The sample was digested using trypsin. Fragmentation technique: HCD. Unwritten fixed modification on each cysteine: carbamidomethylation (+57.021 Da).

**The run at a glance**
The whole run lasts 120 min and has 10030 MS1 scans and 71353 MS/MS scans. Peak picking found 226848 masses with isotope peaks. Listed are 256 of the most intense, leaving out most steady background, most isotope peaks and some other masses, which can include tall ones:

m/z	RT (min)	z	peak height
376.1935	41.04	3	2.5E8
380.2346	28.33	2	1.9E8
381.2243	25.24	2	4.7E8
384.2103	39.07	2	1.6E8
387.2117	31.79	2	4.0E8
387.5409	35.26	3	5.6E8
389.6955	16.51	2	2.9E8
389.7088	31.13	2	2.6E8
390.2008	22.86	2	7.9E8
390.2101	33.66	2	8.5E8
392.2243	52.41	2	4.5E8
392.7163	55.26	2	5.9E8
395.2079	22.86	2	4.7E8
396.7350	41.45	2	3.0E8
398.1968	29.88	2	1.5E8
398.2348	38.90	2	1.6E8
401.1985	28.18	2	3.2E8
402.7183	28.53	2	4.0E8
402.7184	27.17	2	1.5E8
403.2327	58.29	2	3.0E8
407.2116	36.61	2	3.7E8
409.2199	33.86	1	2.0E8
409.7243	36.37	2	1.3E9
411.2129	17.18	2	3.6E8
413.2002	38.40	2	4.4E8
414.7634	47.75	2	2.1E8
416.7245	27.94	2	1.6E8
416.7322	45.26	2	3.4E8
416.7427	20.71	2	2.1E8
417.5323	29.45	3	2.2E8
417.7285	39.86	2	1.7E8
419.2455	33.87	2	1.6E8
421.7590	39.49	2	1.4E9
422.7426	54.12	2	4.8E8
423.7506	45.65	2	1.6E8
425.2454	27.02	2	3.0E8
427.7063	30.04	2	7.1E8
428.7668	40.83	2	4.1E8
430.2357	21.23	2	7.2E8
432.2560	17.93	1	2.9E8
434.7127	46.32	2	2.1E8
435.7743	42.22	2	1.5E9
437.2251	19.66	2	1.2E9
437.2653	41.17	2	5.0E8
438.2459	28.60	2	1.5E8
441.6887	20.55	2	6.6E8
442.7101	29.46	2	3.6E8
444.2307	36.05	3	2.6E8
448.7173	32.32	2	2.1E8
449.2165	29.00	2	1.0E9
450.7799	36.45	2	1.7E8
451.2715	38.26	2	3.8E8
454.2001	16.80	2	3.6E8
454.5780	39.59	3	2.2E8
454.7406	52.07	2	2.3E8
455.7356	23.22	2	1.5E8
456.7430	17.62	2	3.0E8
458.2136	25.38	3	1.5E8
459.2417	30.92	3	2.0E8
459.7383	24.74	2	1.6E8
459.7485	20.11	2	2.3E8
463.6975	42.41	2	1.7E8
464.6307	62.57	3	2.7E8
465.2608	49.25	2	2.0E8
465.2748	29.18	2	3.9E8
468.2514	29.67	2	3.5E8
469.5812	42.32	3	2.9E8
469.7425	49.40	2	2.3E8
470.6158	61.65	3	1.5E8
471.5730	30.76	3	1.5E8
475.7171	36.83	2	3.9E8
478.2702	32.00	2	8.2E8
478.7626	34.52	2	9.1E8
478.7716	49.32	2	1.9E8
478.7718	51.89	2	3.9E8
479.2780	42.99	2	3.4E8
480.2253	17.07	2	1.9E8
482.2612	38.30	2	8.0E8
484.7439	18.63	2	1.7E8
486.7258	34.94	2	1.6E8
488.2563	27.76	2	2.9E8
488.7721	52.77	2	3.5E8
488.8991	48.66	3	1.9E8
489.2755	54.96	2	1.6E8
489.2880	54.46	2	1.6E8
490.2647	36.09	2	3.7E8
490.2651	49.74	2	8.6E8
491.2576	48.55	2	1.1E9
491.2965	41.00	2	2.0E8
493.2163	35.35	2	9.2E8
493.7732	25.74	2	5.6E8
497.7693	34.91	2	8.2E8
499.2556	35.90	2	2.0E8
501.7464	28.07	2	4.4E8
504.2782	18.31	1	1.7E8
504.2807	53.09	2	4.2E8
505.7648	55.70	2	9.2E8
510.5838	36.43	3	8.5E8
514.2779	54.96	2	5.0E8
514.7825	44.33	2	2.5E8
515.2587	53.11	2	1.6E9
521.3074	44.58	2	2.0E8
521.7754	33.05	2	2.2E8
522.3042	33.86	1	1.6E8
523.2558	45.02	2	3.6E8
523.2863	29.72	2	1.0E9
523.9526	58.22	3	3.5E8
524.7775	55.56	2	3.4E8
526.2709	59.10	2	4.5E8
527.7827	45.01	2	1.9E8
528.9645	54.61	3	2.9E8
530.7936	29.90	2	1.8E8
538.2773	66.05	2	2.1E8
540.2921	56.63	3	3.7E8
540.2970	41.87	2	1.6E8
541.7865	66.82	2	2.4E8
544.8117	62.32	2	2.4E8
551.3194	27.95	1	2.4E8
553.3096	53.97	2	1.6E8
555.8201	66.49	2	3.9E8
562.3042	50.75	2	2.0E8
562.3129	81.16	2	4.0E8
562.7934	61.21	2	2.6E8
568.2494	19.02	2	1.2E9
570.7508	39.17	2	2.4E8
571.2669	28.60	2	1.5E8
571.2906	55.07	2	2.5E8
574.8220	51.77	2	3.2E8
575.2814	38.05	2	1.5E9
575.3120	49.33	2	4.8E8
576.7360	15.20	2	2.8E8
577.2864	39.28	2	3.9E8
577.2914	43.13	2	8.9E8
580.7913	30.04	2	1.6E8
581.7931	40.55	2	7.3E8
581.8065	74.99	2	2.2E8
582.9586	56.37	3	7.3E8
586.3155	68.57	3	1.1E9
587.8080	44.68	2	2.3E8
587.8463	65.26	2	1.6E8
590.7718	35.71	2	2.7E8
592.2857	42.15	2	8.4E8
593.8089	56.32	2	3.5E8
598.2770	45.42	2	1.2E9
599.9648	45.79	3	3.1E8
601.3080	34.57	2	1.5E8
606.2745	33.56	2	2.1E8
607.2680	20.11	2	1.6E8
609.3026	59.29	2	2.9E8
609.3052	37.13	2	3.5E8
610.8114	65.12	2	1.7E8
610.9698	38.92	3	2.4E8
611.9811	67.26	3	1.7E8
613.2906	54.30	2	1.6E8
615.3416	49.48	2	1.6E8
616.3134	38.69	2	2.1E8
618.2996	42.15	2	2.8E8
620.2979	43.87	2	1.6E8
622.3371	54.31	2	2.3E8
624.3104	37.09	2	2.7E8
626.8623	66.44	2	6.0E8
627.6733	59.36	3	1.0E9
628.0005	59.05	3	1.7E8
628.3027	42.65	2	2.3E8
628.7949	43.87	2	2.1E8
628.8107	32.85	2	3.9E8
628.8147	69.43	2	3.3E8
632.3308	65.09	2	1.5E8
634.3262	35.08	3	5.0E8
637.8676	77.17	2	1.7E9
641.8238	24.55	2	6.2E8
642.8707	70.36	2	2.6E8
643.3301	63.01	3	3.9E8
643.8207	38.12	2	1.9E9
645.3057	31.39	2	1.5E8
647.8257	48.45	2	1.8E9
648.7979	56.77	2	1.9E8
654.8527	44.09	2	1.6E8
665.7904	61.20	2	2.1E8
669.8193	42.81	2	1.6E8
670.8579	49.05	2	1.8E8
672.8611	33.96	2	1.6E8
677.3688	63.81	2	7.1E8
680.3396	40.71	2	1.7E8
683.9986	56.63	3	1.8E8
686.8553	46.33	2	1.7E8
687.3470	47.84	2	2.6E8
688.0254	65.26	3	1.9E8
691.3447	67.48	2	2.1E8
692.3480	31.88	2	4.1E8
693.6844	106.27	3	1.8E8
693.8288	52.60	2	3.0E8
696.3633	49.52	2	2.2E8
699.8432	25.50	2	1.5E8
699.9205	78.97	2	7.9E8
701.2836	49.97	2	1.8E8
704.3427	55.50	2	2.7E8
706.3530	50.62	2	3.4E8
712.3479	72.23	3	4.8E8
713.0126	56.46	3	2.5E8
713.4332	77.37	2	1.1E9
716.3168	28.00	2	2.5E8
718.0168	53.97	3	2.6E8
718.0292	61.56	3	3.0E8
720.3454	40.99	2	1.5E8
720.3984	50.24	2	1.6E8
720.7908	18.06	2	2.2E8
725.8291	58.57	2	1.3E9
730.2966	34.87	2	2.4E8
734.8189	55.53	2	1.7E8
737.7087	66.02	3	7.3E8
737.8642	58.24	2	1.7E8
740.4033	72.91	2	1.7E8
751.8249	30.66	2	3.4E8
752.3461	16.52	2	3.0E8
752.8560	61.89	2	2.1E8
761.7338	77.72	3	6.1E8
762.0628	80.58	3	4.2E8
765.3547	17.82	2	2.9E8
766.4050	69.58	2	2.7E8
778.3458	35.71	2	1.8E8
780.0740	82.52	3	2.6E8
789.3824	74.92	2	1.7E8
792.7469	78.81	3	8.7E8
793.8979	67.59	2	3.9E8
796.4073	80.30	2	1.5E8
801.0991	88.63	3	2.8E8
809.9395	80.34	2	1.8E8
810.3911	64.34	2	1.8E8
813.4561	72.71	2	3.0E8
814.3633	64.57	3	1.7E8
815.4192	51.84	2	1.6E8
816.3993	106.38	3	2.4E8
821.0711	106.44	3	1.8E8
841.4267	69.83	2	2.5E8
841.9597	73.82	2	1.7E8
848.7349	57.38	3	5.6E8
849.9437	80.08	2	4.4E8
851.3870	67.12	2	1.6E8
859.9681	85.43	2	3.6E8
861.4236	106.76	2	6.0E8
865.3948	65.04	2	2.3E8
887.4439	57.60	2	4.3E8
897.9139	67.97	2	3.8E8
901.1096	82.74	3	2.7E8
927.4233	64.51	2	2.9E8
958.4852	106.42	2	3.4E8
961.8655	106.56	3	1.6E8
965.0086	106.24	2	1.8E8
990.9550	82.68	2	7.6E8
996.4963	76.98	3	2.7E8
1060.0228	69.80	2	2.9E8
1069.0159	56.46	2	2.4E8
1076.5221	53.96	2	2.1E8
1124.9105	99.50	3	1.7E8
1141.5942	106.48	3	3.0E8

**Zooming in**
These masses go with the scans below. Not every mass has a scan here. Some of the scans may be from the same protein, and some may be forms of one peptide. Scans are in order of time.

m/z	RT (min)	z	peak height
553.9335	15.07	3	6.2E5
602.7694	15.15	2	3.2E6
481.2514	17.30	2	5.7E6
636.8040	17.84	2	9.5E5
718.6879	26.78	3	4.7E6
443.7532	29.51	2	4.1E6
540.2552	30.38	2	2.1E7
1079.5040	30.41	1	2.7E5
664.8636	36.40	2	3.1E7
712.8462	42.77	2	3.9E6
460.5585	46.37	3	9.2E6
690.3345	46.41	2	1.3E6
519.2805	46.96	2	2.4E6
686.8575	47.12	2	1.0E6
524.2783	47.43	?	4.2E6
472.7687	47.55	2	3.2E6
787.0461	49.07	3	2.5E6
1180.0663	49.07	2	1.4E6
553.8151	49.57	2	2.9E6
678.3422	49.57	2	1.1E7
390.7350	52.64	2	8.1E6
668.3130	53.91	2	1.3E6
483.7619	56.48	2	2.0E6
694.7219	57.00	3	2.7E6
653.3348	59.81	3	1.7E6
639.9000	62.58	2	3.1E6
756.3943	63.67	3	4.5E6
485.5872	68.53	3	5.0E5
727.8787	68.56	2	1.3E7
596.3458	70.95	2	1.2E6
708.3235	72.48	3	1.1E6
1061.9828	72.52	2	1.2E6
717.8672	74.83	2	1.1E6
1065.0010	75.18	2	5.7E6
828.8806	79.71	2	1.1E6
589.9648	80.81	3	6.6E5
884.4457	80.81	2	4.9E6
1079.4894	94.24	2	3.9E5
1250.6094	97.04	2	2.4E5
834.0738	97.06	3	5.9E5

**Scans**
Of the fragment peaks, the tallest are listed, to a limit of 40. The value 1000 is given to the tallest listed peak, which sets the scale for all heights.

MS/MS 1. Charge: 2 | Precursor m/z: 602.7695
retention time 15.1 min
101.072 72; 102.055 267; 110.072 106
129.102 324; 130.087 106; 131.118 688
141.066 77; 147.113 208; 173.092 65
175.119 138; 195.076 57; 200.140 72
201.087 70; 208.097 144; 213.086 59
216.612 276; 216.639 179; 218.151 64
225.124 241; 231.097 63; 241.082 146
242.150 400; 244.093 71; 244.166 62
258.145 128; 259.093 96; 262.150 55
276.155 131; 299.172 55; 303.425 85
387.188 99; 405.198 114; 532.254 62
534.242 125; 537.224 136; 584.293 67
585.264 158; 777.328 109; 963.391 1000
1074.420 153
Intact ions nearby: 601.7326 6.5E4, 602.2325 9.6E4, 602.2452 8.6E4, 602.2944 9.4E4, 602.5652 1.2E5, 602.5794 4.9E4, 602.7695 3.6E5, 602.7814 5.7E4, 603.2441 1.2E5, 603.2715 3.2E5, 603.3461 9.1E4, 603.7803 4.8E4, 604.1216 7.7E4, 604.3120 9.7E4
Peptide matches: {"LQGENEEEEK": "near certain, 99%"}
Matched peaks: Q immonium at 101.072, E immonium at 102.055, y_1-18 at 129.102, y_1-17 at 130.087, y_1 at 147.113, b_2-17 at 225.124, EE-28 internal at 231.097, EE-18 internal at 241.082, b_2 at 242.150, EN internal at 244.093, y_2-18 at 258.145, EE internal at 259.093, y_2 at 276.155, b_3 at 299.172, y_3-18 at 387.188, y_3 at 405.198, y_4 at 534.242, y_9-18^2 at 537.224, y_6 at 777.328, y_8 at 963.391, y_9-17 at 1074.420

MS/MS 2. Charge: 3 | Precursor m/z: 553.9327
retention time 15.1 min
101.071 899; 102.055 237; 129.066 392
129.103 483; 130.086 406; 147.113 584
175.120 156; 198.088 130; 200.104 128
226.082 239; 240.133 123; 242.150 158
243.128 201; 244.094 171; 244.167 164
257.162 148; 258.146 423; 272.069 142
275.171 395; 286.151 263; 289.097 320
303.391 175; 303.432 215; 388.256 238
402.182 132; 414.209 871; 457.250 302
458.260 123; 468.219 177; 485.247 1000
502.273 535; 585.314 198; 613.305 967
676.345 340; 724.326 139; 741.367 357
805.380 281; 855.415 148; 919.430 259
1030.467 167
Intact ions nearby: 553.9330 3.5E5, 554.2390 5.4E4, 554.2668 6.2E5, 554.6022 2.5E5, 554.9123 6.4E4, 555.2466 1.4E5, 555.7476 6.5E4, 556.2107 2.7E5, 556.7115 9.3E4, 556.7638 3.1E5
Peptide matches: {"REQAQQNECQIQK": "near certain, 99%"}
Matched peaks: Q immonium at 101.071, E immonium at 102.055, y_1-18 at 129.103, y_1-17 at 130.086, y_1 at 147.113, QA internal at 200.104, NE-18 internal at 226.082, QI internal at 242.150, b_4^2 at 243.128, NE internal at 244.094, y_2-18 at 257.162, y_2-17 at 258.146, y_2 at 275.171, b_2 at 286.151, CQ internal at 289.097, y_3 at 388.256, CQI internal at 402.182, b_3 at 414.209, a_4 at 457.250, b_4-17 at 468.219, b_4 at 485.247, a_5 at 585.314, b_5 at 613.305, y_5 at 676.345, b_6 at 741.367, y_6 at 805.380, b_7 at 855.415, y_7 at 919.430, y_8-17 at 1030.467

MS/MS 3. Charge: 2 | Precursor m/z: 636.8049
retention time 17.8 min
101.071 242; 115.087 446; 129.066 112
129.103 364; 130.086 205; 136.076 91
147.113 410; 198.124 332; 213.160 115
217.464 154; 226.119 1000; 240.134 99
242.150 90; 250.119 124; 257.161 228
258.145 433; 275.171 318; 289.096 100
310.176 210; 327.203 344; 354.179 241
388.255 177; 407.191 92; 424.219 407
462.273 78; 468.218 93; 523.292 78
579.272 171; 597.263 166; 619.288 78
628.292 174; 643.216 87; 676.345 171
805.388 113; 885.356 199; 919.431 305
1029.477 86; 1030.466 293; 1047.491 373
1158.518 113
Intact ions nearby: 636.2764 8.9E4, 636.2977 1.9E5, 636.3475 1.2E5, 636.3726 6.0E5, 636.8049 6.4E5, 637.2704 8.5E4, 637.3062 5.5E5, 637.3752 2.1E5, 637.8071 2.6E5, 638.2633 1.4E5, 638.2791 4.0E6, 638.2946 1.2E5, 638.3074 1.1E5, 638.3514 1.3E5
Peptide matches: {"PQQNECQIQK": "near certain, 99%"}
Matched peaks: Q immonium at 101.071, y_1-18 at 129.103, y_1-17 at 130.086, y_1 at 147.113, a_2 at 198.124, b_2 at 226.119, QI internal at 242.150, y_2-18 at 257.161, y_2-17 at 258.145, y_2 at 275.171, CQ internal at 289.096, b_3 at 354.179, y_3 at 388.255, b_4 at 468.218, y_9-18^2 at 579.272, b_5 at 597.263, p-17^2 at 628.292, y_5 at 676.345, y_6 at 805.388, b_7 at 885.356, y_7 at 919.431, y_8-18 at 1029.477, y_8-17 at 1030.466, y_8 at 1047.491, y_9-17 at 1158.518

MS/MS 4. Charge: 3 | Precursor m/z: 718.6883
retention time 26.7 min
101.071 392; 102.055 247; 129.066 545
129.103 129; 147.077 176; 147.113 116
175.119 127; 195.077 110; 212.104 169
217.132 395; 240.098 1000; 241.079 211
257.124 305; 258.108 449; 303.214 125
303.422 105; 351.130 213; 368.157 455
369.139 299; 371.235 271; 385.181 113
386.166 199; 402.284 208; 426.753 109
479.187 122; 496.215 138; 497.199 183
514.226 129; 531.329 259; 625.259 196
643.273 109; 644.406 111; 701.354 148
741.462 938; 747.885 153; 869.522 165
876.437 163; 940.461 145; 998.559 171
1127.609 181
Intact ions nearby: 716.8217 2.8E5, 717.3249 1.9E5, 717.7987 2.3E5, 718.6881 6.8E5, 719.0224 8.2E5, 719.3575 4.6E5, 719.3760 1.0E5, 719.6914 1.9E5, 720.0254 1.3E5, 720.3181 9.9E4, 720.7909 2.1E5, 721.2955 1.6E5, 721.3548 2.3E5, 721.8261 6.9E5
Peptide matches: {"EQQQEQQQEEQPLEVRK": "near certain, 99%"}
Matched peaks: Q immonium at 101.071, a_1 at 102.055, y_1-18 at 129.103, y_1 at 147.113, b_2-18 at 240.098, b_2-17 at 241.079, QQ internal at 257.124, b_2 at 258.108, y_2 at 303.214, b_3-18 at 368.157, b_3-17 at 369.139, y_6^2 at 371.235, QQQ internal at 385.181, b_3 at 386.166, y_3 at 402.284, y_7-17^2 at 426.753, b_4-18 at 496.215, b_4-17 at 497.199, b_4 at 514.226, y_4 at 531.329, b_5-18 at 625.259, b_5 at 643.273, y_5 at 644.406, y_6 at 741.462, y_12-17^2 at 747.885, y_7 at 869.522, y_14-17^2 at 876.437, y_15-17^2 at 940.461, y_8 at 998.559, y_9 at 1127.609

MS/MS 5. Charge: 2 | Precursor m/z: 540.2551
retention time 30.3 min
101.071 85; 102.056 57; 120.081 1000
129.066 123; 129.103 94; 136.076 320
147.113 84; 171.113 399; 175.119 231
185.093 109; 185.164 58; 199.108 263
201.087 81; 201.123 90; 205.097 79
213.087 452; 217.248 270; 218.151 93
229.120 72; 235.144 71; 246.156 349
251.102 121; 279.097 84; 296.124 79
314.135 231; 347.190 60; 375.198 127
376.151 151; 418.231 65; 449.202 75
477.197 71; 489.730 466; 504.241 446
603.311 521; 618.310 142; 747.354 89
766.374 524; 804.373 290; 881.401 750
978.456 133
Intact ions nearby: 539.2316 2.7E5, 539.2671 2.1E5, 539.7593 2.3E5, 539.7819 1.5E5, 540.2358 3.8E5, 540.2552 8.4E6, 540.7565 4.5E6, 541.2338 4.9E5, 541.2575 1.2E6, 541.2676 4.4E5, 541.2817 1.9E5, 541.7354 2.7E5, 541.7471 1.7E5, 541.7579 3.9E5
Peptide matches: {"GAFGEAEAEAK": "near certain, 99%"}
Matched peaks: a_2 at 101.071, E immonium at 102.056, F immonium at 120.081, b_2 at 129.066, y_1-18 at 129.103, y_1 at 147.113, y_2-17 at 201.123, y_2 at 218.151, y_3 at 347.190, y_4 at 418.231, y_6 at 618.310, y_7 at 747.354, y_8 at 804.373

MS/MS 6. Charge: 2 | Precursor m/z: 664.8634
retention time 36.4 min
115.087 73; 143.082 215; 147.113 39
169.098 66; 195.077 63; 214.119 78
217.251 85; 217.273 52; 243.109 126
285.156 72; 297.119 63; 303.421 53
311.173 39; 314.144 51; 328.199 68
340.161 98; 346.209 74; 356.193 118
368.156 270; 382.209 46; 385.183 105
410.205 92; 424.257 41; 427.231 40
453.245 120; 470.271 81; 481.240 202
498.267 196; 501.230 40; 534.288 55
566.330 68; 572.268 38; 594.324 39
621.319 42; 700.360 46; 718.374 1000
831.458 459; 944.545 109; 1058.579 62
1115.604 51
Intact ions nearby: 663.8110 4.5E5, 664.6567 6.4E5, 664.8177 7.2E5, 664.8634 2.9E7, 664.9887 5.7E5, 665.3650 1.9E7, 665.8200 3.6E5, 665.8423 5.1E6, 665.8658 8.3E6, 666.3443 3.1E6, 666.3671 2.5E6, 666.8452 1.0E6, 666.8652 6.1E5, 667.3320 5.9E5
Peptide matches: {"AAQNIIPSSTGAAK": "near certain, 99%"}
Matched peaks: a_2 at 115.087, b_2 at 143.082, y_1 at 147.113, QN internal at 243.109, AQN internal at 314.144, y_4-18 at 328.199, y_4 at 346.209, QNI internal at 356.193, b_4-17 at 368.156, b_4 at 385.183, AQNI internal at 427.231, a_5 at 470.271, b_5-17 at 481.240, b_5 at 498.267, PSSTGA internal at 501.230, y_6 at 534.288, b_6-17 at 594.324, y_7 at 621.319, y_8-18 at 700.360, y_8 at 718.374, y_9 at 831.458, y_10 at 944.545, y_11 at 1058.579

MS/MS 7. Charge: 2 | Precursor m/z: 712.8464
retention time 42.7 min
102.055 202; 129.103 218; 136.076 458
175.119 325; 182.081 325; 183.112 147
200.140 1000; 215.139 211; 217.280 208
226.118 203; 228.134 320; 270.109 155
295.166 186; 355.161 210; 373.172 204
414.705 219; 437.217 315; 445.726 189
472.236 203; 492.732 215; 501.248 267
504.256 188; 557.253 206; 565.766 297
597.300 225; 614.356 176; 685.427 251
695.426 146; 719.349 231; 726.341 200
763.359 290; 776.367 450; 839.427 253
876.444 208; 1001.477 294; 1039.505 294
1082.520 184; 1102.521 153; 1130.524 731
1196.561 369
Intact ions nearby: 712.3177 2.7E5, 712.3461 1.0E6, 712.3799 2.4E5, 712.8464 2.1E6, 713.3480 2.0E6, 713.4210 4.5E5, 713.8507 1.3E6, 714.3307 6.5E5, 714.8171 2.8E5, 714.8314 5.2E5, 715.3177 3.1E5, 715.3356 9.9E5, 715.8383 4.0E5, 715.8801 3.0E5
Peptide matches: {"RPSYTNGPQEIY": "near certain, 99%"}
Matched peaks: E immonium at 102.055, Y immonium at 136.076, y_1 at 182.081, y_2 at 295.166, PQE internal at 355.161, b_8^2 at 437.217, b_9-17^2 at 492.732, b_9^2 at 501.248, b_4 at 504.256, b_10-17^2 at 557.253, b_10^2 at 565.766, b_6 at 719.349, b_7 at 776.367, b_9 at 1001.477, b_10 at 1130.524

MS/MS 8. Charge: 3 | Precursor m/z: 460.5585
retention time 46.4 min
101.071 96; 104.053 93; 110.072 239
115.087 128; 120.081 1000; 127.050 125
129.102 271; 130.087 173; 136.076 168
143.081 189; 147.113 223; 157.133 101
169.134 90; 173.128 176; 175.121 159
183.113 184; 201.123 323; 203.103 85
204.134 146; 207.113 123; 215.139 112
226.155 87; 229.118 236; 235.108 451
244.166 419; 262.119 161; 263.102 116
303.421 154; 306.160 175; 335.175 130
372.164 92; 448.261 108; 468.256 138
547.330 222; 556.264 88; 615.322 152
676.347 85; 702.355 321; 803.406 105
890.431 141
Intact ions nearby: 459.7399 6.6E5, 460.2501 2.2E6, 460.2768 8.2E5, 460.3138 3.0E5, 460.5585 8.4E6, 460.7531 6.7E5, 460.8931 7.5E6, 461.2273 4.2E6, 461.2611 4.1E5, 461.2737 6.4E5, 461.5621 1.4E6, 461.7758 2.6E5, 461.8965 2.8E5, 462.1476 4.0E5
Peptide matches: {"LDFNSTSFSHPK": "near certain, 99%"}
Matched peaks: H immonium at 110.072, F immonium at 120.081, y_1-18 at 129.102, y_1-17 at 130.087, y_1 at 147.113, a_2 at 201.123, SF-28 internal at 207.113, y_2-18 at 226.155, b_2 at 229.118, SF internal at 235.108, y_2 at 244.166, FN internal at 262.119, DF internal at 263.102, FSH internal at 372.164, y_4 at 468.256, y_5 at 615.322, y_6 at 702.355, y_7 at 803.406, y_8 at 890.431

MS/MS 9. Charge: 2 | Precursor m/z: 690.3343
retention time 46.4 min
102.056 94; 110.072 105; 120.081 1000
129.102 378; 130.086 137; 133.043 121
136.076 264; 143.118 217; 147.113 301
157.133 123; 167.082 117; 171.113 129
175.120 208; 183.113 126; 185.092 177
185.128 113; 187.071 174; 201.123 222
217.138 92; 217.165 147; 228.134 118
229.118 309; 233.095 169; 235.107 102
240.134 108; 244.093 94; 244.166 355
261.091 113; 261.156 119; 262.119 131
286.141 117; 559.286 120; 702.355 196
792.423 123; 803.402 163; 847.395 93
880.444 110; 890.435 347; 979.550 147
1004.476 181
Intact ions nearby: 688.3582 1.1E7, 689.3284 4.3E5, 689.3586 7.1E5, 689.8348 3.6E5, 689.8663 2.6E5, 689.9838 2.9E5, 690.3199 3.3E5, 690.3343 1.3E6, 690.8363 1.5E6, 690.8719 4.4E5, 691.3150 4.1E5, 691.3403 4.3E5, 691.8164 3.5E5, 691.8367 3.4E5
The same neutral mass as scan 8, at another charge and at about the same time. The peaks in common include that scan's b_2, y_1, y_2, y_6, y_7 and y_8.
Peptide matches: {"LDFNSTSFSHPK": "near certain, 99%"}
Matched peaks: H immonium at 110.072, F immonium at 120.081, y_1-18 at 129.102, y_1-17 at 130.086, y_1 at 147.113, a_2 at 201.123, b_2 at 229.118, SF internal at 235.107, y_2 at 244.166, FN internal at 262.119, y_6 at 702.355, y_7 at 803.402, y_8 at 890.435, y_9 at 1004.476

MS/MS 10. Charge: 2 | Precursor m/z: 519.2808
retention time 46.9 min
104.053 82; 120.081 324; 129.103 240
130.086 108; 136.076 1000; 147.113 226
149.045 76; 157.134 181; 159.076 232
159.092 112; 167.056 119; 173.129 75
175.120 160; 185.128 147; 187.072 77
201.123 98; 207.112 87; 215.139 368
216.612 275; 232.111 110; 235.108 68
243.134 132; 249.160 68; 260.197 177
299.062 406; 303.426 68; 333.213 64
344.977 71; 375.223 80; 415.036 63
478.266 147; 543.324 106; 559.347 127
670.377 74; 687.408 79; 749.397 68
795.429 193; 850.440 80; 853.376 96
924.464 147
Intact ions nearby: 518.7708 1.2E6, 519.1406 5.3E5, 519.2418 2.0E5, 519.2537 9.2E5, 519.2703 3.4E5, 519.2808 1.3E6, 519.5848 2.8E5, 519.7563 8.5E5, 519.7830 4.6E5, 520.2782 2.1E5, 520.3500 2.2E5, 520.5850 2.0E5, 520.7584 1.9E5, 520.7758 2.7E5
Peptide matches: {"LESIGYEVK": "likely, 70%"}
Matched peaks: y_1-18 at 129.103, y_1-17 at 130.086, Y immonium at 136.076, y_1 at 147.113, a_2 at 215.139, b_2 at 243.134, y_3 at 375.223, y_7 at 795.429, y_8 at 924.464

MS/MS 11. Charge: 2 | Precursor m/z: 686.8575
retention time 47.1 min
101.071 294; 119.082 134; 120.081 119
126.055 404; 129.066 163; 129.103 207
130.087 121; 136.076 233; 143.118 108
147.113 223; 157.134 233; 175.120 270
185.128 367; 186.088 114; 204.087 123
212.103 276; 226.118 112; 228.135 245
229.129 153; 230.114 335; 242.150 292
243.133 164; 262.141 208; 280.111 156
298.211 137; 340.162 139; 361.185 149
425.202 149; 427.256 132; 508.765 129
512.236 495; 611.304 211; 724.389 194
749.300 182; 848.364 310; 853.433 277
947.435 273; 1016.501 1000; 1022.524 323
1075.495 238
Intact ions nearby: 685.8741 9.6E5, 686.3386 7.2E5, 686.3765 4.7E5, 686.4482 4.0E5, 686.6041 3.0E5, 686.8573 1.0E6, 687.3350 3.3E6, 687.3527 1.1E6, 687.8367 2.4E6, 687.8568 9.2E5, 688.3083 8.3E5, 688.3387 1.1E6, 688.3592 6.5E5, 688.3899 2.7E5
Peptide matches: {"ALIQVVNCNGER": "near certain, 99%"}
Matched peaks: Q immonium at 101.071, a_2 at 157.134, y_1 at 175.120, b_2 at 185.128, b_3 at 298.211, y_3 at 361.185, y_6 at 749.300, y_7 at 848.364, y_8 at 947.435, y_9 at 1075.495

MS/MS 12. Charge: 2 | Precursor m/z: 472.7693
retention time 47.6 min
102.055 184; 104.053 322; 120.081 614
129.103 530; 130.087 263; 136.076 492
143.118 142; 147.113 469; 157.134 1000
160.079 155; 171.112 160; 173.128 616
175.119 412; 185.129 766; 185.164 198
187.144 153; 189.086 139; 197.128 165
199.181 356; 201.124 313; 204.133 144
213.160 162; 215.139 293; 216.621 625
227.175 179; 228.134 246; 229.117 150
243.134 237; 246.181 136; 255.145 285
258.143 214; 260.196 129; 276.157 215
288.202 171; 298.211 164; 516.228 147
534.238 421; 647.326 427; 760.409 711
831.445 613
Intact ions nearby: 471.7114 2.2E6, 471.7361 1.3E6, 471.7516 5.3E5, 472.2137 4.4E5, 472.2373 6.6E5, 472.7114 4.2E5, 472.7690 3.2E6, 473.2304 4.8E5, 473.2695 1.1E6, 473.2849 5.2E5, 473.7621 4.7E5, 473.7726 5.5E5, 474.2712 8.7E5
Peptide matches: {"LALLEEEK": "near certain, 99%"}
Matched peaks: E immonium at 102.055, y_1-18 at 129.103, y_1-17 at 130.087, y_1 at 147.113, a_2 at 157.134, b_2 at 185.129, LL-28 internal at 199.181, LE-28 internal at 215.139, LL internal at 227.175, LE internal at 243.134, y_2-18 at 258.143, y_2 at 276.157, b_3 at 298.211, y_4-18 at 516.228, y_4 at 534.238, y_5 at 647.326, y_6 at 760.409, y_7 at 831.445

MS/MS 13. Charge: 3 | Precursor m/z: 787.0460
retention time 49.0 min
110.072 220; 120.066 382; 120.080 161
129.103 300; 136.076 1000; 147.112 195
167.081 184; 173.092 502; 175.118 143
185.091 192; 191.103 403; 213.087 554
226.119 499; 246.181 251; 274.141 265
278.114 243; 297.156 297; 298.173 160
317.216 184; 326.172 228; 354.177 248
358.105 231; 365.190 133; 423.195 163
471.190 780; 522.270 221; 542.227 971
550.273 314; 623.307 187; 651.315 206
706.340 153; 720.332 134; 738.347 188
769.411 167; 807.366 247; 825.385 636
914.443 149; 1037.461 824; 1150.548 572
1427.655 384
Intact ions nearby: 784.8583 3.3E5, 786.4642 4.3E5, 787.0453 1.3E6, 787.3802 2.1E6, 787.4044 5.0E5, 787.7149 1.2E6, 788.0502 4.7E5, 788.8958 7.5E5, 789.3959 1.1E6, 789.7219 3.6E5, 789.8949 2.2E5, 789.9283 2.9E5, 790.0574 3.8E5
Peptide matches: {"HNIGQTSSPDIYNPQAGSVTTAT": "very likely, 90%"}
Matched peaks: H immonium at 110.072, y_1 at 120.066, Y immonium at 136.076, SP-18 internal at 167.081, y_2-18 at 173.092, SP internal at 185.091, y_2 at 191.103, PD internal at 213.087, PQ internal at 226.119, y_3-18 at 274.141, YN internal at 278.114, PQA internal at 297.156, PDI internal at 326.172, PQAG internal at 354.177, b_3 at 365.190, b_5 at 550.273, b_6 at 651.315, b_7-18 at 720.332, b_7 at 738.347, b_8-18 at 807.366, b_8 at 825.385, b_10 at 1037.461, b_11 at 1150.548, b_13 at 1427.655

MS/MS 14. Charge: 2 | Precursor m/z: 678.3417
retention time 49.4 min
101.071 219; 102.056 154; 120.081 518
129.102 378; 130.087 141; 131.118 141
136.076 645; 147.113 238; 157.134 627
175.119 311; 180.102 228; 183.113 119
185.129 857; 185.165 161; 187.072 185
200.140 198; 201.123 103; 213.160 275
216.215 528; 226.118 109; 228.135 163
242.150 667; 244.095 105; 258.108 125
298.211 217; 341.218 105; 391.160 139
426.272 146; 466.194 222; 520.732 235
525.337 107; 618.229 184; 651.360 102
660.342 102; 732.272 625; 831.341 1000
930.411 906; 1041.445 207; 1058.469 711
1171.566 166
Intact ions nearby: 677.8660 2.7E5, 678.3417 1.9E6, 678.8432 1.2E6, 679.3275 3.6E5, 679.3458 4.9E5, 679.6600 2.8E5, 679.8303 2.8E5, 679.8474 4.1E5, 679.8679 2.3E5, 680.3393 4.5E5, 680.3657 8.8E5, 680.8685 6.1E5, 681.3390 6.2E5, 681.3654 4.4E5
Against scan 11, this peptide measures about 17.03 Da lighter. Recurring here: scan 11's b_2, b_3 and y_1. Moved by the same mass: scan 11's y_6 to 732.272, y_7 to 831.341, y_8 to 930.411, y_9 to 1058.469.
Peptide matches: {"ALIQVVNCN(-nh3)GER": "likely, 65%"}
Matched peaks: Q immonium at 101.071, E immonium at 102.056, a_2 at 157.134, y_1 at 175.119, b_2 at 185.129, GE internal at 187.072, QV-28 internal at 200.140, QV internal at 228.135, IQ internal at 242.150, b_3 at 298.211, IQV internal at 341.218, b_4 at 426.272, y_9-18^2 at 520.732, b_5 at 525.337, y_5 at 618.229, y_6 at 732.272, y_7 at 831.341, y_8 at 930.411, y_9-17 at 1041.445, y_9 at 1058.469

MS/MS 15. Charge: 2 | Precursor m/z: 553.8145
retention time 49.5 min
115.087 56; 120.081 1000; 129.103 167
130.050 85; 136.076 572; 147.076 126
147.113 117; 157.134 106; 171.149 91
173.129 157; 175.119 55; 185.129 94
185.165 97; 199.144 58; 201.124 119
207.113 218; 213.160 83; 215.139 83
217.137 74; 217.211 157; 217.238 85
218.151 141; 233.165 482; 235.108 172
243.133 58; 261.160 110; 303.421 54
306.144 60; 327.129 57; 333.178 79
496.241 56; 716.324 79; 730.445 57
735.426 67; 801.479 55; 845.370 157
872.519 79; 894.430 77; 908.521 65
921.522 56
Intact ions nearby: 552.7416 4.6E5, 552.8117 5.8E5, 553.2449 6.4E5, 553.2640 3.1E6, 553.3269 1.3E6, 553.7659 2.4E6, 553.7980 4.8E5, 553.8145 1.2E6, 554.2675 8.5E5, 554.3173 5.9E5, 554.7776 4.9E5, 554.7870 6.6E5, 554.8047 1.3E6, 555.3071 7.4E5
Peptide matches: {"AYAAAAVLASAK": "very likely, 90%"}
Matched peaks: y_1-18 at 129.103, Y immonium at 136.076, y_1 at 147.113, y_2-17 at 201.124, a_2 at 207.113, y_2 at 218.151, b_2 at 235.108, b_3 at 306.144, y_8 at 730.445, y_9 at 801.479, y_10 at 872.519

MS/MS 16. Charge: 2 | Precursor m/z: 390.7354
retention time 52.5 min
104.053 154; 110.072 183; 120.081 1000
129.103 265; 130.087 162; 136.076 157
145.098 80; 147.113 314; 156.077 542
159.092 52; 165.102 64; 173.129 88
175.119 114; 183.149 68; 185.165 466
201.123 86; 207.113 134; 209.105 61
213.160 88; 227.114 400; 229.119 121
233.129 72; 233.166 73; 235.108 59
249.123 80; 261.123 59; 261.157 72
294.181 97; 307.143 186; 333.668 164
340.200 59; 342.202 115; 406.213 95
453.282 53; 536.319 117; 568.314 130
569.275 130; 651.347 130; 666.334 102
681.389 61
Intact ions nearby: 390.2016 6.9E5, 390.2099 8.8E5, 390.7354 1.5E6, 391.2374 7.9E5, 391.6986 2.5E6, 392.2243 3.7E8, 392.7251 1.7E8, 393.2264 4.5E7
Peptide matches: {"VLDLIAH": "very likely, 90%", "VIDLIAH": "long shot, 10%"}
The I/L forms fit the peaks equally well.
Matched peaks for the leading candidate: H immonium at 110.072, y_1 at 156.077, a_2 at 185.165, y_2-18 at 209.105, b_2 at 213.160, y_2 at 227.114, y_3 at 340.200, LDL internal at 342.202, y_4 at 453.282, y_5 at 568.314, y_6 at 681.389

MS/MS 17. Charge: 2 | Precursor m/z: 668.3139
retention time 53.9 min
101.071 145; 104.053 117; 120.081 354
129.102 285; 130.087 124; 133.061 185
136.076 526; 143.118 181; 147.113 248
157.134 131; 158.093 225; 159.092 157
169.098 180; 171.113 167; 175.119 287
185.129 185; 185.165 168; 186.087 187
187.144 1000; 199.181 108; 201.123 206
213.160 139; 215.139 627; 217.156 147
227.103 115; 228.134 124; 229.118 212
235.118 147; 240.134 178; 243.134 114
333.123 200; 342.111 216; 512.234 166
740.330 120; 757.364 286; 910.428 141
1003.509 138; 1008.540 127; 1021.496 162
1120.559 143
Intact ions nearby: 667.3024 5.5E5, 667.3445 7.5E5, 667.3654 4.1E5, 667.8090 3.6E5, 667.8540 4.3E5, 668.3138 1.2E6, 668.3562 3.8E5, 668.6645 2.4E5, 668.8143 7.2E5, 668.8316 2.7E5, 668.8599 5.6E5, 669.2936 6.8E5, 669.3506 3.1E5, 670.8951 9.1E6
Peptide matches: {"NAM(ox)FVPHYNLN": "toss-up, 55%"}
Matched peaks: M immonium at 104.053, F immonium at 120.081, y_1 at 133.061, Y immonium at 136.076, a_2 at 158.093, b_2 at 186.087, y_2-18 at 228.134, y_2-17 at 229.118, b_3 at 333.123, y_6 at 757.364, y_8 at 1003.509

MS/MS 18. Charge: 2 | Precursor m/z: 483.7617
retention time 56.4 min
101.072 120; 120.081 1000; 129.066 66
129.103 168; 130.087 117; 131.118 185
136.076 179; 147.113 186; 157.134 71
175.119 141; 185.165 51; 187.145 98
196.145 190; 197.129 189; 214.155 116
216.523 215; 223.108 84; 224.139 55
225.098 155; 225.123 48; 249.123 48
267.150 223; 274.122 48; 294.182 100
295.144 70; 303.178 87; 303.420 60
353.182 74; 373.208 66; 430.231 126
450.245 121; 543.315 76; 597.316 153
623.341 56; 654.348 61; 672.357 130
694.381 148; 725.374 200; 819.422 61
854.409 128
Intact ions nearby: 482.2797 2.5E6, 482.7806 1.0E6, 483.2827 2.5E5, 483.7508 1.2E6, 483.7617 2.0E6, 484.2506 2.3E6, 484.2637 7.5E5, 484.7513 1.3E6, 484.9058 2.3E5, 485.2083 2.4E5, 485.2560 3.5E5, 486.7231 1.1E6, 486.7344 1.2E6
Peptide matches: {"QIQFFGAR": "near certain, 99%"}
Matched peaks: a_1 at 101.072, F immonium at 120.081, y_1 at 175.119, a_2 at 214.155, b_2-18 at 224.139, b_2-17 at 225.123, y_3 at 303.178, b_3-17 at 353.182, y_4 at 450.245, y_5 at 597.316, y_6 at 725.374

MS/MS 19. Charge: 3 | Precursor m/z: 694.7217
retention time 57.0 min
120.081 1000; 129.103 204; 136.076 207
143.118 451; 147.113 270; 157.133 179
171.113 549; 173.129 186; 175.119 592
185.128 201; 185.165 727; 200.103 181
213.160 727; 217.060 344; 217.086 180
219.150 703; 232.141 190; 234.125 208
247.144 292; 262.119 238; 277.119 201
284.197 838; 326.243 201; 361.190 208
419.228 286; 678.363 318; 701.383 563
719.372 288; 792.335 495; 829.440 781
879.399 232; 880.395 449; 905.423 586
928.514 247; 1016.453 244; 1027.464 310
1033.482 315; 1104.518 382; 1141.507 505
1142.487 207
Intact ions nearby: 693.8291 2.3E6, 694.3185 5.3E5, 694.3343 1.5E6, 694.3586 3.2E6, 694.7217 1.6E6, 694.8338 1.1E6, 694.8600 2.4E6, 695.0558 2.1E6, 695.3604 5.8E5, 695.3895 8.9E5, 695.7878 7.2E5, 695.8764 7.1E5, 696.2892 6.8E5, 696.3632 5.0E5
Peptide matches: {"VLLVDKDGNVTVGAPTVEGAK": "very likely, 90%"}
Matched peaks: y_1-18 at 129.103, y_1 at 147.113, a_2 at 185.165, b_2 at 213.160, b_3 at 326.243, y_7 at 701.383, y_9 at 829.440, y_10 at 928.514
Further peaks fit a co-eluting peptide: GLLAQLDEEGNTK/2 at m/z 694.36, with b_2 at 171.113, b_3 at 284.197, y_4 at 419.228, y_7 at 792.335, y_8 at 905.423, y_9 at 1033.482, y_10 at 1104.518

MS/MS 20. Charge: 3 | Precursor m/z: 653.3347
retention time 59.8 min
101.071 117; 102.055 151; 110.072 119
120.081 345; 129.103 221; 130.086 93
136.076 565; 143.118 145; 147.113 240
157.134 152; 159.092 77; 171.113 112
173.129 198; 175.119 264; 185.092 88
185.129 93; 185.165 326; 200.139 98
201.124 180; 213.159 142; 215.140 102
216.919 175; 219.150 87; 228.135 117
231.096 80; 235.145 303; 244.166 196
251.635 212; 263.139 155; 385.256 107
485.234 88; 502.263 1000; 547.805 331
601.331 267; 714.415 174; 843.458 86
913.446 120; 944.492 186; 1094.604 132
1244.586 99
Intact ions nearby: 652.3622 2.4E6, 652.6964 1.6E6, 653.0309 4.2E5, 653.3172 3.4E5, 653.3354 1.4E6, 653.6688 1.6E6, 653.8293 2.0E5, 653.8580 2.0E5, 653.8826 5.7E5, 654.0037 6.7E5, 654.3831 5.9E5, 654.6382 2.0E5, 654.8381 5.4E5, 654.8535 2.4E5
Peptide matches: {"VYLADHDVTTELVPTER": "near certain, 99%"}
Matched peaks: E immonium at 102.055, H immonium at 110.072, Y immonium at 136.076, LA-28 internal at 157.134, VT-28 internal at 173.129, y_1 at 175.119, LA internal at 185.129, LV-28 internal at 185.165, VT internal at 201.124, LV internal at 213.159, TE internal at 231.096, a_2 at 235.145, y_4^2 at 251.635, b_2 at 263.139, y_4-17 at 485.234, y_4 at 502.263, y_5 at 601.331, y_6 at 714.415, y_7 at 843.458, b_8 at 913.446, b_11 at 1244.586

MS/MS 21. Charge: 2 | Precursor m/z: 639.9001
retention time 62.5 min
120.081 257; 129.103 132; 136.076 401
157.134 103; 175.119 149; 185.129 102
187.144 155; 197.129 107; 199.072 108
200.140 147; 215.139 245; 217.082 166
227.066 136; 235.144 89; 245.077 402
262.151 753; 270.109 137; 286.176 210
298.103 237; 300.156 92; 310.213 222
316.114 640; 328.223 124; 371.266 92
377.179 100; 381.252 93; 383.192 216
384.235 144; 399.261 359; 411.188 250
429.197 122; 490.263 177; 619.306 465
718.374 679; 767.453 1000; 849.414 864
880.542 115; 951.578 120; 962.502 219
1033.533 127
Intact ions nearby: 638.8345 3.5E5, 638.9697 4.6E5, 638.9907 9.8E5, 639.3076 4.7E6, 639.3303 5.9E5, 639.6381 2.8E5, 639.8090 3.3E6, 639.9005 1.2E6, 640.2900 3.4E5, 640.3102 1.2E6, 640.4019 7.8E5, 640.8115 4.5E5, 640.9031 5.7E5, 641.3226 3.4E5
Peptide matches: {"ITLAIPVNKPGR": "very likely, 90%"}
Matched peaks: y_1 at 175.119, a_2 at 187.144, b_2-18 at 197.129, b_2 at 215.139, TLA internal at 286.176, b_3-18 at 310.213, b_3 at 328.223, a_4 at 371.266, b_4-18 at 381.252, y_7^2 at 384.235, b_4 at 399.261, y_7 at 767.453, y_8 at 880.542, y_9 at 951.578
Further peaks fit a co-eluting peptide: EDALMVELDSR/2 at m/z 639.31, with b_2 at 245.077, y_2 at 262.151, b_3 at 316.114, y_3 at 377.179, b_4 at 429.197, y_4 at 490.263, y_5 at 619.306, y_6 at 718.374, y_7 at 849.414, y_8 at 962.502, y_9 at 1033.533

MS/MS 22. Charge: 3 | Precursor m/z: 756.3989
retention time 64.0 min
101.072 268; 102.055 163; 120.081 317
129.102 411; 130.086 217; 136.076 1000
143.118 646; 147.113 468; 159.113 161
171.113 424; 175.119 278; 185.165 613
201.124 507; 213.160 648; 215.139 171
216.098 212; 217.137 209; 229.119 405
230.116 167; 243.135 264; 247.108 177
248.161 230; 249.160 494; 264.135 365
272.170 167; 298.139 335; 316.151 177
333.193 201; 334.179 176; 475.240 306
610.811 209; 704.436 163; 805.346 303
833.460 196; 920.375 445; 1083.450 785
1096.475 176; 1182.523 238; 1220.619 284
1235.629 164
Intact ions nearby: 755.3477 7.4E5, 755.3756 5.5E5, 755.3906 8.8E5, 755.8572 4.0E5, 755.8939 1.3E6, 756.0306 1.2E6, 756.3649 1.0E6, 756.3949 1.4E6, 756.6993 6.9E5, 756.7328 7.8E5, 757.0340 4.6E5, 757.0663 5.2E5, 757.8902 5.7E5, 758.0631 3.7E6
Peptide matches: {"GIENTSGPLGQGHTFAVGAAIAAK": "toss-up, 60%"}
Matched peaks: Q immonium at 101.072, E immonium at 102.055, F immonium at 120.081, y_1-18 at 129.102, y_1-17 at 130.086, a_2 at 143.118, y_1 at 147.113, b_2 at 171.113, y_2-17 at 201.124, y_18^2 at 833.460

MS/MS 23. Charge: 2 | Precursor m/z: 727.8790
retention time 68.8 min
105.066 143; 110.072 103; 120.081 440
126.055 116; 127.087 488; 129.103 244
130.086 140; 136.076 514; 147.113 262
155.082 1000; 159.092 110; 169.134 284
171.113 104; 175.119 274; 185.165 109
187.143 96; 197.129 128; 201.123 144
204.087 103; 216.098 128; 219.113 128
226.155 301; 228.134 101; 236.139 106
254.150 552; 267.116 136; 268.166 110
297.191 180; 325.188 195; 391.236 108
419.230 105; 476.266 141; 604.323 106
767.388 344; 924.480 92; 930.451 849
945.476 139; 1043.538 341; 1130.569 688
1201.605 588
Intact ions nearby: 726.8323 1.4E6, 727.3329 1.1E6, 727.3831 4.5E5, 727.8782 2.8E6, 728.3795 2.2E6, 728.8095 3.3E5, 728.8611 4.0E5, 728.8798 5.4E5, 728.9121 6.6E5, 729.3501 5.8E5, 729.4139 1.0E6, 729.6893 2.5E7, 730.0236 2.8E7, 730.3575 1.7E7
Peptide matches: {"GPVASIYYQGLMR": "near certain, 99%"}
Matched peaks: a_2 at 127.087, Y immonium at 136.076, b_2 at 155.082, PV-28 internal at 169.134, VA internal at 171.113, y_1 at 175.119, PV internal at 197.129, SI internal at 201.123, a_3 at 226.155, b_3-18 at 236.139, b_3 at 254.150, PVA internal at 268.166, a_4 at 297.191, b_4 at 325.188, y_4 at 476.266, y_5 at 604.323, y_6 at 767.388, y_7 at 930.451, y_8 at 1043.538, y_9 at 1130.569, y_10 at 1201.605

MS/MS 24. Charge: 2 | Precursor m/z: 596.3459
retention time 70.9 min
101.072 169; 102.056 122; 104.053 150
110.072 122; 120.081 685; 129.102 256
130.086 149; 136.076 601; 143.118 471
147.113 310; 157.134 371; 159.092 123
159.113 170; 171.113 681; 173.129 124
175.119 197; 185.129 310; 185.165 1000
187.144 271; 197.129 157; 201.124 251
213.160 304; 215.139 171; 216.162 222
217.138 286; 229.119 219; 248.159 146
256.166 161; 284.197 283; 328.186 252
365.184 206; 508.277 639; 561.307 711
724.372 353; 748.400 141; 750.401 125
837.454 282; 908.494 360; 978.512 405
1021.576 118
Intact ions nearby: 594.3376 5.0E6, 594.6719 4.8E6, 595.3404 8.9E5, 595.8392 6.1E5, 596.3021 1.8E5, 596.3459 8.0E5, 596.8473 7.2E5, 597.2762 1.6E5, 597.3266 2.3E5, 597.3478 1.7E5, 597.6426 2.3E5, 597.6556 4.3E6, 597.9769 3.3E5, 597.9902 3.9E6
Peptide matches: {"VALALYPVSMK": "near certain, 99%"}
Matched peaks: M immonium at 104.053, y_1-18 at 129.102, y_1-17 at 130.086, Y immonium at 136.076, a_2 at 143.118, y_1 at 147.113, b_2 at 171.113, ALA internal at 256.166, b_3 at 284.197, y_3 at 365.184, y_5 at 561.307, y_6 at 724.372, y_7 at 837.454, y_8 at 908.494, y_9 at 1021.576

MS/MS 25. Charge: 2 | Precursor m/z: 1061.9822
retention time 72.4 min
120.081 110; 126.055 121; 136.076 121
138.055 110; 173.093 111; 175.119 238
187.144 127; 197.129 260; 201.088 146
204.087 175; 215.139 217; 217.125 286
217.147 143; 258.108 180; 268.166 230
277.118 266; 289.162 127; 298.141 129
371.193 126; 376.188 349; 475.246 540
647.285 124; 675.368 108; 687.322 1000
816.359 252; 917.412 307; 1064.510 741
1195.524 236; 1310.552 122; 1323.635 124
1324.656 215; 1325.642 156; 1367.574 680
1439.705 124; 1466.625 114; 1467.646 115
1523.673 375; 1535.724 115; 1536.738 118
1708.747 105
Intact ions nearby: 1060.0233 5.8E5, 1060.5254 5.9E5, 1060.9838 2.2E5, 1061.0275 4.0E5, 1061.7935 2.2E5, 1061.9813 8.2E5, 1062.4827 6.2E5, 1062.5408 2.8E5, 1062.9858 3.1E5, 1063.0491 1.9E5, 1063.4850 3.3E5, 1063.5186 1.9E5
Peptide matches: {"ITAEGQGVGDMFTEPDWNR": "near certain, 99%"}
Matched peaks: F immonium at 120.081, TA internal at 173.093, y_1 at 175.119, a_2 at 187.144, b_2-18 at 197.129, AE internal at 201.088, b_2 at 215.139, AEG internal at 258.108, b_3-18 at 268.166, y_2 at 289.162, y_3 at 475.246, y_5 at 687.322, y_6 at 816.359, y_7 at 917.412, y_9 at 1195.524, y_10 at 1310.552, y_11 at 1367.574, y_12 at 1466.625, y_13 at 1523.673, y_15 at 1708.747

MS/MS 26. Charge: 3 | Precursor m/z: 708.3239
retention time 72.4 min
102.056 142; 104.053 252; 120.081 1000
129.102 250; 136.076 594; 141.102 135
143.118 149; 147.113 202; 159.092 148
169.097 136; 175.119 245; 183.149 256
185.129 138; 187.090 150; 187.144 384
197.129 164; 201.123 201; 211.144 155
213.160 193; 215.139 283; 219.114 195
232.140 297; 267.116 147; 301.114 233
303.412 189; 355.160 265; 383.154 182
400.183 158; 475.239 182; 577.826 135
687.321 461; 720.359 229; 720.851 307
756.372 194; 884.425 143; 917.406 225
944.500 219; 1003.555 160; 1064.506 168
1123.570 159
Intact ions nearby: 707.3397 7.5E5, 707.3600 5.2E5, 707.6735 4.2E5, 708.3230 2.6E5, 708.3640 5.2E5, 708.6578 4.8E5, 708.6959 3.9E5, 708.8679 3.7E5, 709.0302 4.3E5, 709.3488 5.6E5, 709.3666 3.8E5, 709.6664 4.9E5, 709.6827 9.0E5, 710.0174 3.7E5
Same neutral mass as scan 25, in a different charge state and at about the same time. Recurring here: that scan's b_2, y_1, y_3, y_5 and y_7.
Peptide matches: {"ITAEGQGVGDMFTEPDWNR": "very likely, 90%"}
Matched peaks: E immonium at 102.056, M immonium at 104.053, F immonium at 120.081, W immonium at 159.092, y_1 at 175.119, a_2 at 187.144, b_2-18 at 197.129, b_2 at 215.139, y_3 at 475.239, y_5 at 687.321, y_7 at 917.406

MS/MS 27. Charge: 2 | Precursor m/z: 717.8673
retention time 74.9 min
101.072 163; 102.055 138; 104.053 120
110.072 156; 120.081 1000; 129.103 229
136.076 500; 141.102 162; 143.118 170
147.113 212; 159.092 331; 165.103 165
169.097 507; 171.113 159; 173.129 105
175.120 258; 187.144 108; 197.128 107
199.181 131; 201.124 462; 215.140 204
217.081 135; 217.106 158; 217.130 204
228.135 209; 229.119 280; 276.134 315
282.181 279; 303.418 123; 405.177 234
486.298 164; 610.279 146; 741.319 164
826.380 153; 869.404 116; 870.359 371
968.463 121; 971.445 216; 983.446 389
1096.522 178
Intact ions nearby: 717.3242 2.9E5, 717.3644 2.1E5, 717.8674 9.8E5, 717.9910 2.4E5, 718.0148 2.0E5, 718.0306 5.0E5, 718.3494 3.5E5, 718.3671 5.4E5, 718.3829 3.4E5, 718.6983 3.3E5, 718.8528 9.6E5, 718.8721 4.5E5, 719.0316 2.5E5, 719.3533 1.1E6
Peptide matches: {"VAPAIIEMGCFAR": "near certain, 99%"}
Matched peaks: E immonium at 102.055, M immonium at 104.053, F immonium at 120.081, a_2 at 143.118, b_2 at 171.113, y_1 at 175.120, PAI internal at 282.181, y_5 at 610.279, y_6 at 741.319, y_7 at 870.359, y_8 at 983.446, y_9 at 1096.522

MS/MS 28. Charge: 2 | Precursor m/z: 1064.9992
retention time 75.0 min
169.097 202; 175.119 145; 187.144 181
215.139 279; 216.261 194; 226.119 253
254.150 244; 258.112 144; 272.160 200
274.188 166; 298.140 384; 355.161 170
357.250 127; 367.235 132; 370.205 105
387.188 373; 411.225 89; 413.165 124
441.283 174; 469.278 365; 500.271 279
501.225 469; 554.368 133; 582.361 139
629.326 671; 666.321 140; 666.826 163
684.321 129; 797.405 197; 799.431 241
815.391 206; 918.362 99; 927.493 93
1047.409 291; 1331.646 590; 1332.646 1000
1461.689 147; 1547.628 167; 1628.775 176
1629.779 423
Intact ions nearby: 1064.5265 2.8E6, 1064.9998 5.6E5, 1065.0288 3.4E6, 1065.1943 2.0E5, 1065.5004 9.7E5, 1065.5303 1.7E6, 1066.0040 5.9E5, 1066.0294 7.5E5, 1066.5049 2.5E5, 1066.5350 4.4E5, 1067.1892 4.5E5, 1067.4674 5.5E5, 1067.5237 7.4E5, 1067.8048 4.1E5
Peptide matches: {"GALGVAIPGCPETFEEPQEQ": "toss-up, 60%"}
Matched peaks: y_2-18 at 258.112, a_6 at 441.283, b_6 at 469.278, y_4 at 501.225, a_7 at 554.368, b_7 at 582.361, y_13 at 1547.628, b_16 at 1628.775

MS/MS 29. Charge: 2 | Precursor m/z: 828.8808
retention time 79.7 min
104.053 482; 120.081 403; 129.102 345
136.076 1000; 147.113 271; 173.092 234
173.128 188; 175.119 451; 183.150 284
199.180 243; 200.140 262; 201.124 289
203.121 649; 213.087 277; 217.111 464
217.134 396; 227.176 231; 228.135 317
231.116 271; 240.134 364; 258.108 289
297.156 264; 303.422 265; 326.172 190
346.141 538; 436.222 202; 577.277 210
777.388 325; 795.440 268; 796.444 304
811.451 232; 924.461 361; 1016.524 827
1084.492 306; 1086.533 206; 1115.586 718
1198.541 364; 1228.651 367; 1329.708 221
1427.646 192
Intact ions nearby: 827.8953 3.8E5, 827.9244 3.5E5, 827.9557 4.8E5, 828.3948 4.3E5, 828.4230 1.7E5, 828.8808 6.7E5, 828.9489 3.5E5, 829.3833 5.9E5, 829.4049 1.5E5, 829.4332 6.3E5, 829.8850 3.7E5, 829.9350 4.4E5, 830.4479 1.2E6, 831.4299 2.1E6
Peptide matches: unknown

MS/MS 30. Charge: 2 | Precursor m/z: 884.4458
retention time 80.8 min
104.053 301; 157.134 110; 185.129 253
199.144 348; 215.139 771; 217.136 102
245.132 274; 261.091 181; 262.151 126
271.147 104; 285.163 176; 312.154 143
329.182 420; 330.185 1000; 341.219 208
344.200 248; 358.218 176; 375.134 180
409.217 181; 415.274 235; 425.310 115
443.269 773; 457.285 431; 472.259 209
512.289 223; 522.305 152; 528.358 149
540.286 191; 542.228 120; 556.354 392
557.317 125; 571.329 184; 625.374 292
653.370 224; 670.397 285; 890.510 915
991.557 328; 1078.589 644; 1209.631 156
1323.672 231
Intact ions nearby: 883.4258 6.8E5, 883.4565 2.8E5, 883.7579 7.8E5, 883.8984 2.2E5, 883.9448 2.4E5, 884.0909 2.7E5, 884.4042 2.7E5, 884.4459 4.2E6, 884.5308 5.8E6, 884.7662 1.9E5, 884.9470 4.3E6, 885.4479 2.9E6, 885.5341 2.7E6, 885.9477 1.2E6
Peptide matches: {"LAMENMSTPTGLIFSR": "near certain, 99%"}
Matched peaks: M immonium at 104.053, a_2 at 157.134, b_2 at 185.129, y_2 at 262.151, MEN internal at 375.134, y_3 at 409.217, y_4 at 522.305, b_5-17 at 542.228, y_8 at 890.510, y_9 at 991.557, y_10 at 1078.589, y_11 at 1209.631, y_12 at 1323.672

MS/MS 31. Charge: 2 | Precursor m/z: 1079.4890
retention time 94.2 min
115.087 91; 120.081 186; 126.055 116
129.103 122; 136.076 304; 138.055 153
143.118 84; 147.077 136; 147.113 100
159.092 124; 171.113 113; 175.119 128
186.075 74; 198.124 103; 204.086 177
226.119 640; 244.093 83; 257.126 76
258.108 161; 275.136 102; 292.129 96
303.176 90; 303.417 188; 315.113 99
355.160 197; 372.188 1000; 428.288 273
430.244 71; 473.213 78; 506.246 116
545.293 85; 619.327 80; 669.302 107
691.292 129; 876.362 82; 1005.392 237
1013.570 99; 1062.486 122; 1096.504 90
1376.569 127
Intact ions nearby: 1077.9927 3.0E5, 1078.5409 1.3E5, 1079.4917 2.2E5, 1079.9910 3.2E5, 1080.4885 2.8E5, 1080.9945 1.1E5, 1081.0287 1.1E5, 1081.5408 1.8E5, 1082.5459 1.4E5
Peptide matches: {"GIFGMIYPGCPSTFEEPQQ": "very likely, 90%"}
Matched peaks: F immonium at 120.081, Y immonium at 136.076, a_2 at 143.118, y_1 at 147.077, b_2 at 171.113, PQ-28 internal at 198.124, PQ internal at 226.119, y_2-18 at 257.126, y_2-17 at 258.108, y_2 at 275.136, PGC internal at 315.113, y_3-17 at 355.160, y_3 at 372.188, b_5 at 506.246, b_6 at 619.327, PSTFEE internal at 691.292, y_9 at 1062.486, b_10 at 1096.504, y_12 at 1376.569

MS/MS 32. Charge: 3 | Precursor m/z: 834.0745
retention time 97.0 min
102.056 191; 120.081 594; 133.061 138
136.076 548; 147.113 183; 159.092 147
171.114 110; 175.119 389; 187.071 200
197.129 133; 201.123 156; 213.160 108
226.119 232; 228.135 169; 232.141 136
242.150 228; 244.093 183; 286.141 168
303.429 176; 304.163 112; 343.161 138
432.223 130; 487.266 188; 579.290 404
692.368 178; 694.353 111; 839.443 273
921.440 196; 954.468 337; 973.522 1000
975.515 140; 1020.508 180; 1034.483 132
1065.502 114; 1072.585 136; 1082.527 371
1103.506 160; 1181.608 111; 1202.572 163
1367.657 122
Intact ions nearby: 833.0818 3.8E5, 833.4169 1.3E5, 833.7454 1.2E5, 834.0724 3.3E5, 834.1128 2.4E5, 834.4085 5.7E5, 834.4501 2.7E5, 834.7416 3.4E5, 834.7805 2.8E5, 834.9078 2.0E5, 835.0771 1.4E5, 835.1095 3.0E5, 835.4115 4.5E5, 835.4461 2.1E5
Peptide matches: {"IQLNDSYAEVGEVQDFIFQER": "near certain, 99%"}
Matched peaks: E immonium at 102.056, F immonium at 120.081, Y immonium at 136.076, y_1 at 175.119, GE internal at 187.071, LN internal at 228.135, b_2 at 242.150, QD internal at 244.093, EVG internal at 286.141, y_2 at 304.163, LND internal at 343.161, y_3 at 432.223, y_4 at 579.290, y_5 at 692.368, y_6 at 839.443, y_7 at 954.468, b_9 at 1034.483, y_8-17 at 1065.502, y_8 at 1082.527, y_9 at 1181.608, y_11 at 1367.657

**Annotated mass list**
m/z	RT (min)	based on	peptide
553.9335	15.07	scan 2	REQAQQNECQIQK
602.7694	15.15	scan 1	LQGENEEEEK
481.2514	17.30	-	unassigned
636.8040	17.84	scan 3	PQQNECQIQK
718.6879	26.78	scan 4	EQQQEQQQEEQPLEVRK
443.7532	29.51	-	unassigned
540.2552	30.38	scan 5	GAFGEAEAEAK
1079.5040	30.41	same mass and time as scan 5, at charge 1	GAFGEAEAEAK
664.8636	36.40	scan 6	AAQNIIPSSTGAAK
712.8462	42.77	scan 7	RPSYTNGPQEIY
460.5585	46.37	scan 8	LDFNSTSFSHPK
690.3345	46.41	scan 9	LDFNSTSFSHPK
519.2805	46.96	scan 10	LESIGYEVK (uncertain)
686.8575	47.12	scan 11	ALIQVVNCNGER
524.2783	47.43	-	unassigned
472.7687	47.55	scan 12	LALLEEEK
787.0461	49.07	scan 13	HNIGQTSSPDIYNPQAGSVTTAT
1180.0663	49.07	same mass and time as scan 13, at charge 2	HNIGQTSSPDIYNPQAGSVTTAT
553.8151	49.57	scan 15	AYAAAAVLASAK
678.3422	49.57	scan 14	ALIQVVNCN(-nh3)GER (uncertain)
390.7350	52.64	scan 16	VLDLIAH
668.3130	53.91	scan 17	NAM(ox)FVPHYNLN (uncertain)
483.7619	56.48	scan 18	QIQFFGAR
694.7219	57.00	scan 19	VLLVDKDGNVTVGAPTVEGAK
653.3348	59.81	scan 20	VYLADHDVTTELVPTER
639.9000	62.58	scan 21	ITLAIPVNKPGR
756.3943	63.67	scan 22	GIENTSGPLGQGHTFAVGAAIAAK (uncertain)
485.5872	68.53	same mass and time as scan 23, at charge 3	GPVASIYYQGLMR
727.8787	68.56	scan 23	GPVASIYYQGLMR
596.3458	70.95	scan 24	VALALYPVSMK
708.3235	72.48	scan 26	ITAEGQGVGDMFTEPDWNR
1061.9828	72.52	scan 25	ITAEGQGVGDMFTEPDWNR
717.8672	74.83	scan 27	VAPAIIEMGCFAR
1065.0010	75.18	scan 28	GALGVAIPGCPETFEEPQEQ (uncertain)
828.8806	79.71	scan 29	unassigned
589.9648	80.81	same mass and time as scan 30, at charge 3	LAMENMSTPTGLIFSR
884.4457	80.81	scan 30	LAMENMSTPTGLIFSR
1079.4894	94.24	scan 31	GIFGMIYPGCPSTFEEPQQ
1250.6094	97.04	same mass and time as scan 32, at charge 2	IQLNDSYAEVGEVQDFIFQER
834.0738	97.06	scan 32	IQLNDSYAEVGEVQDFIFQER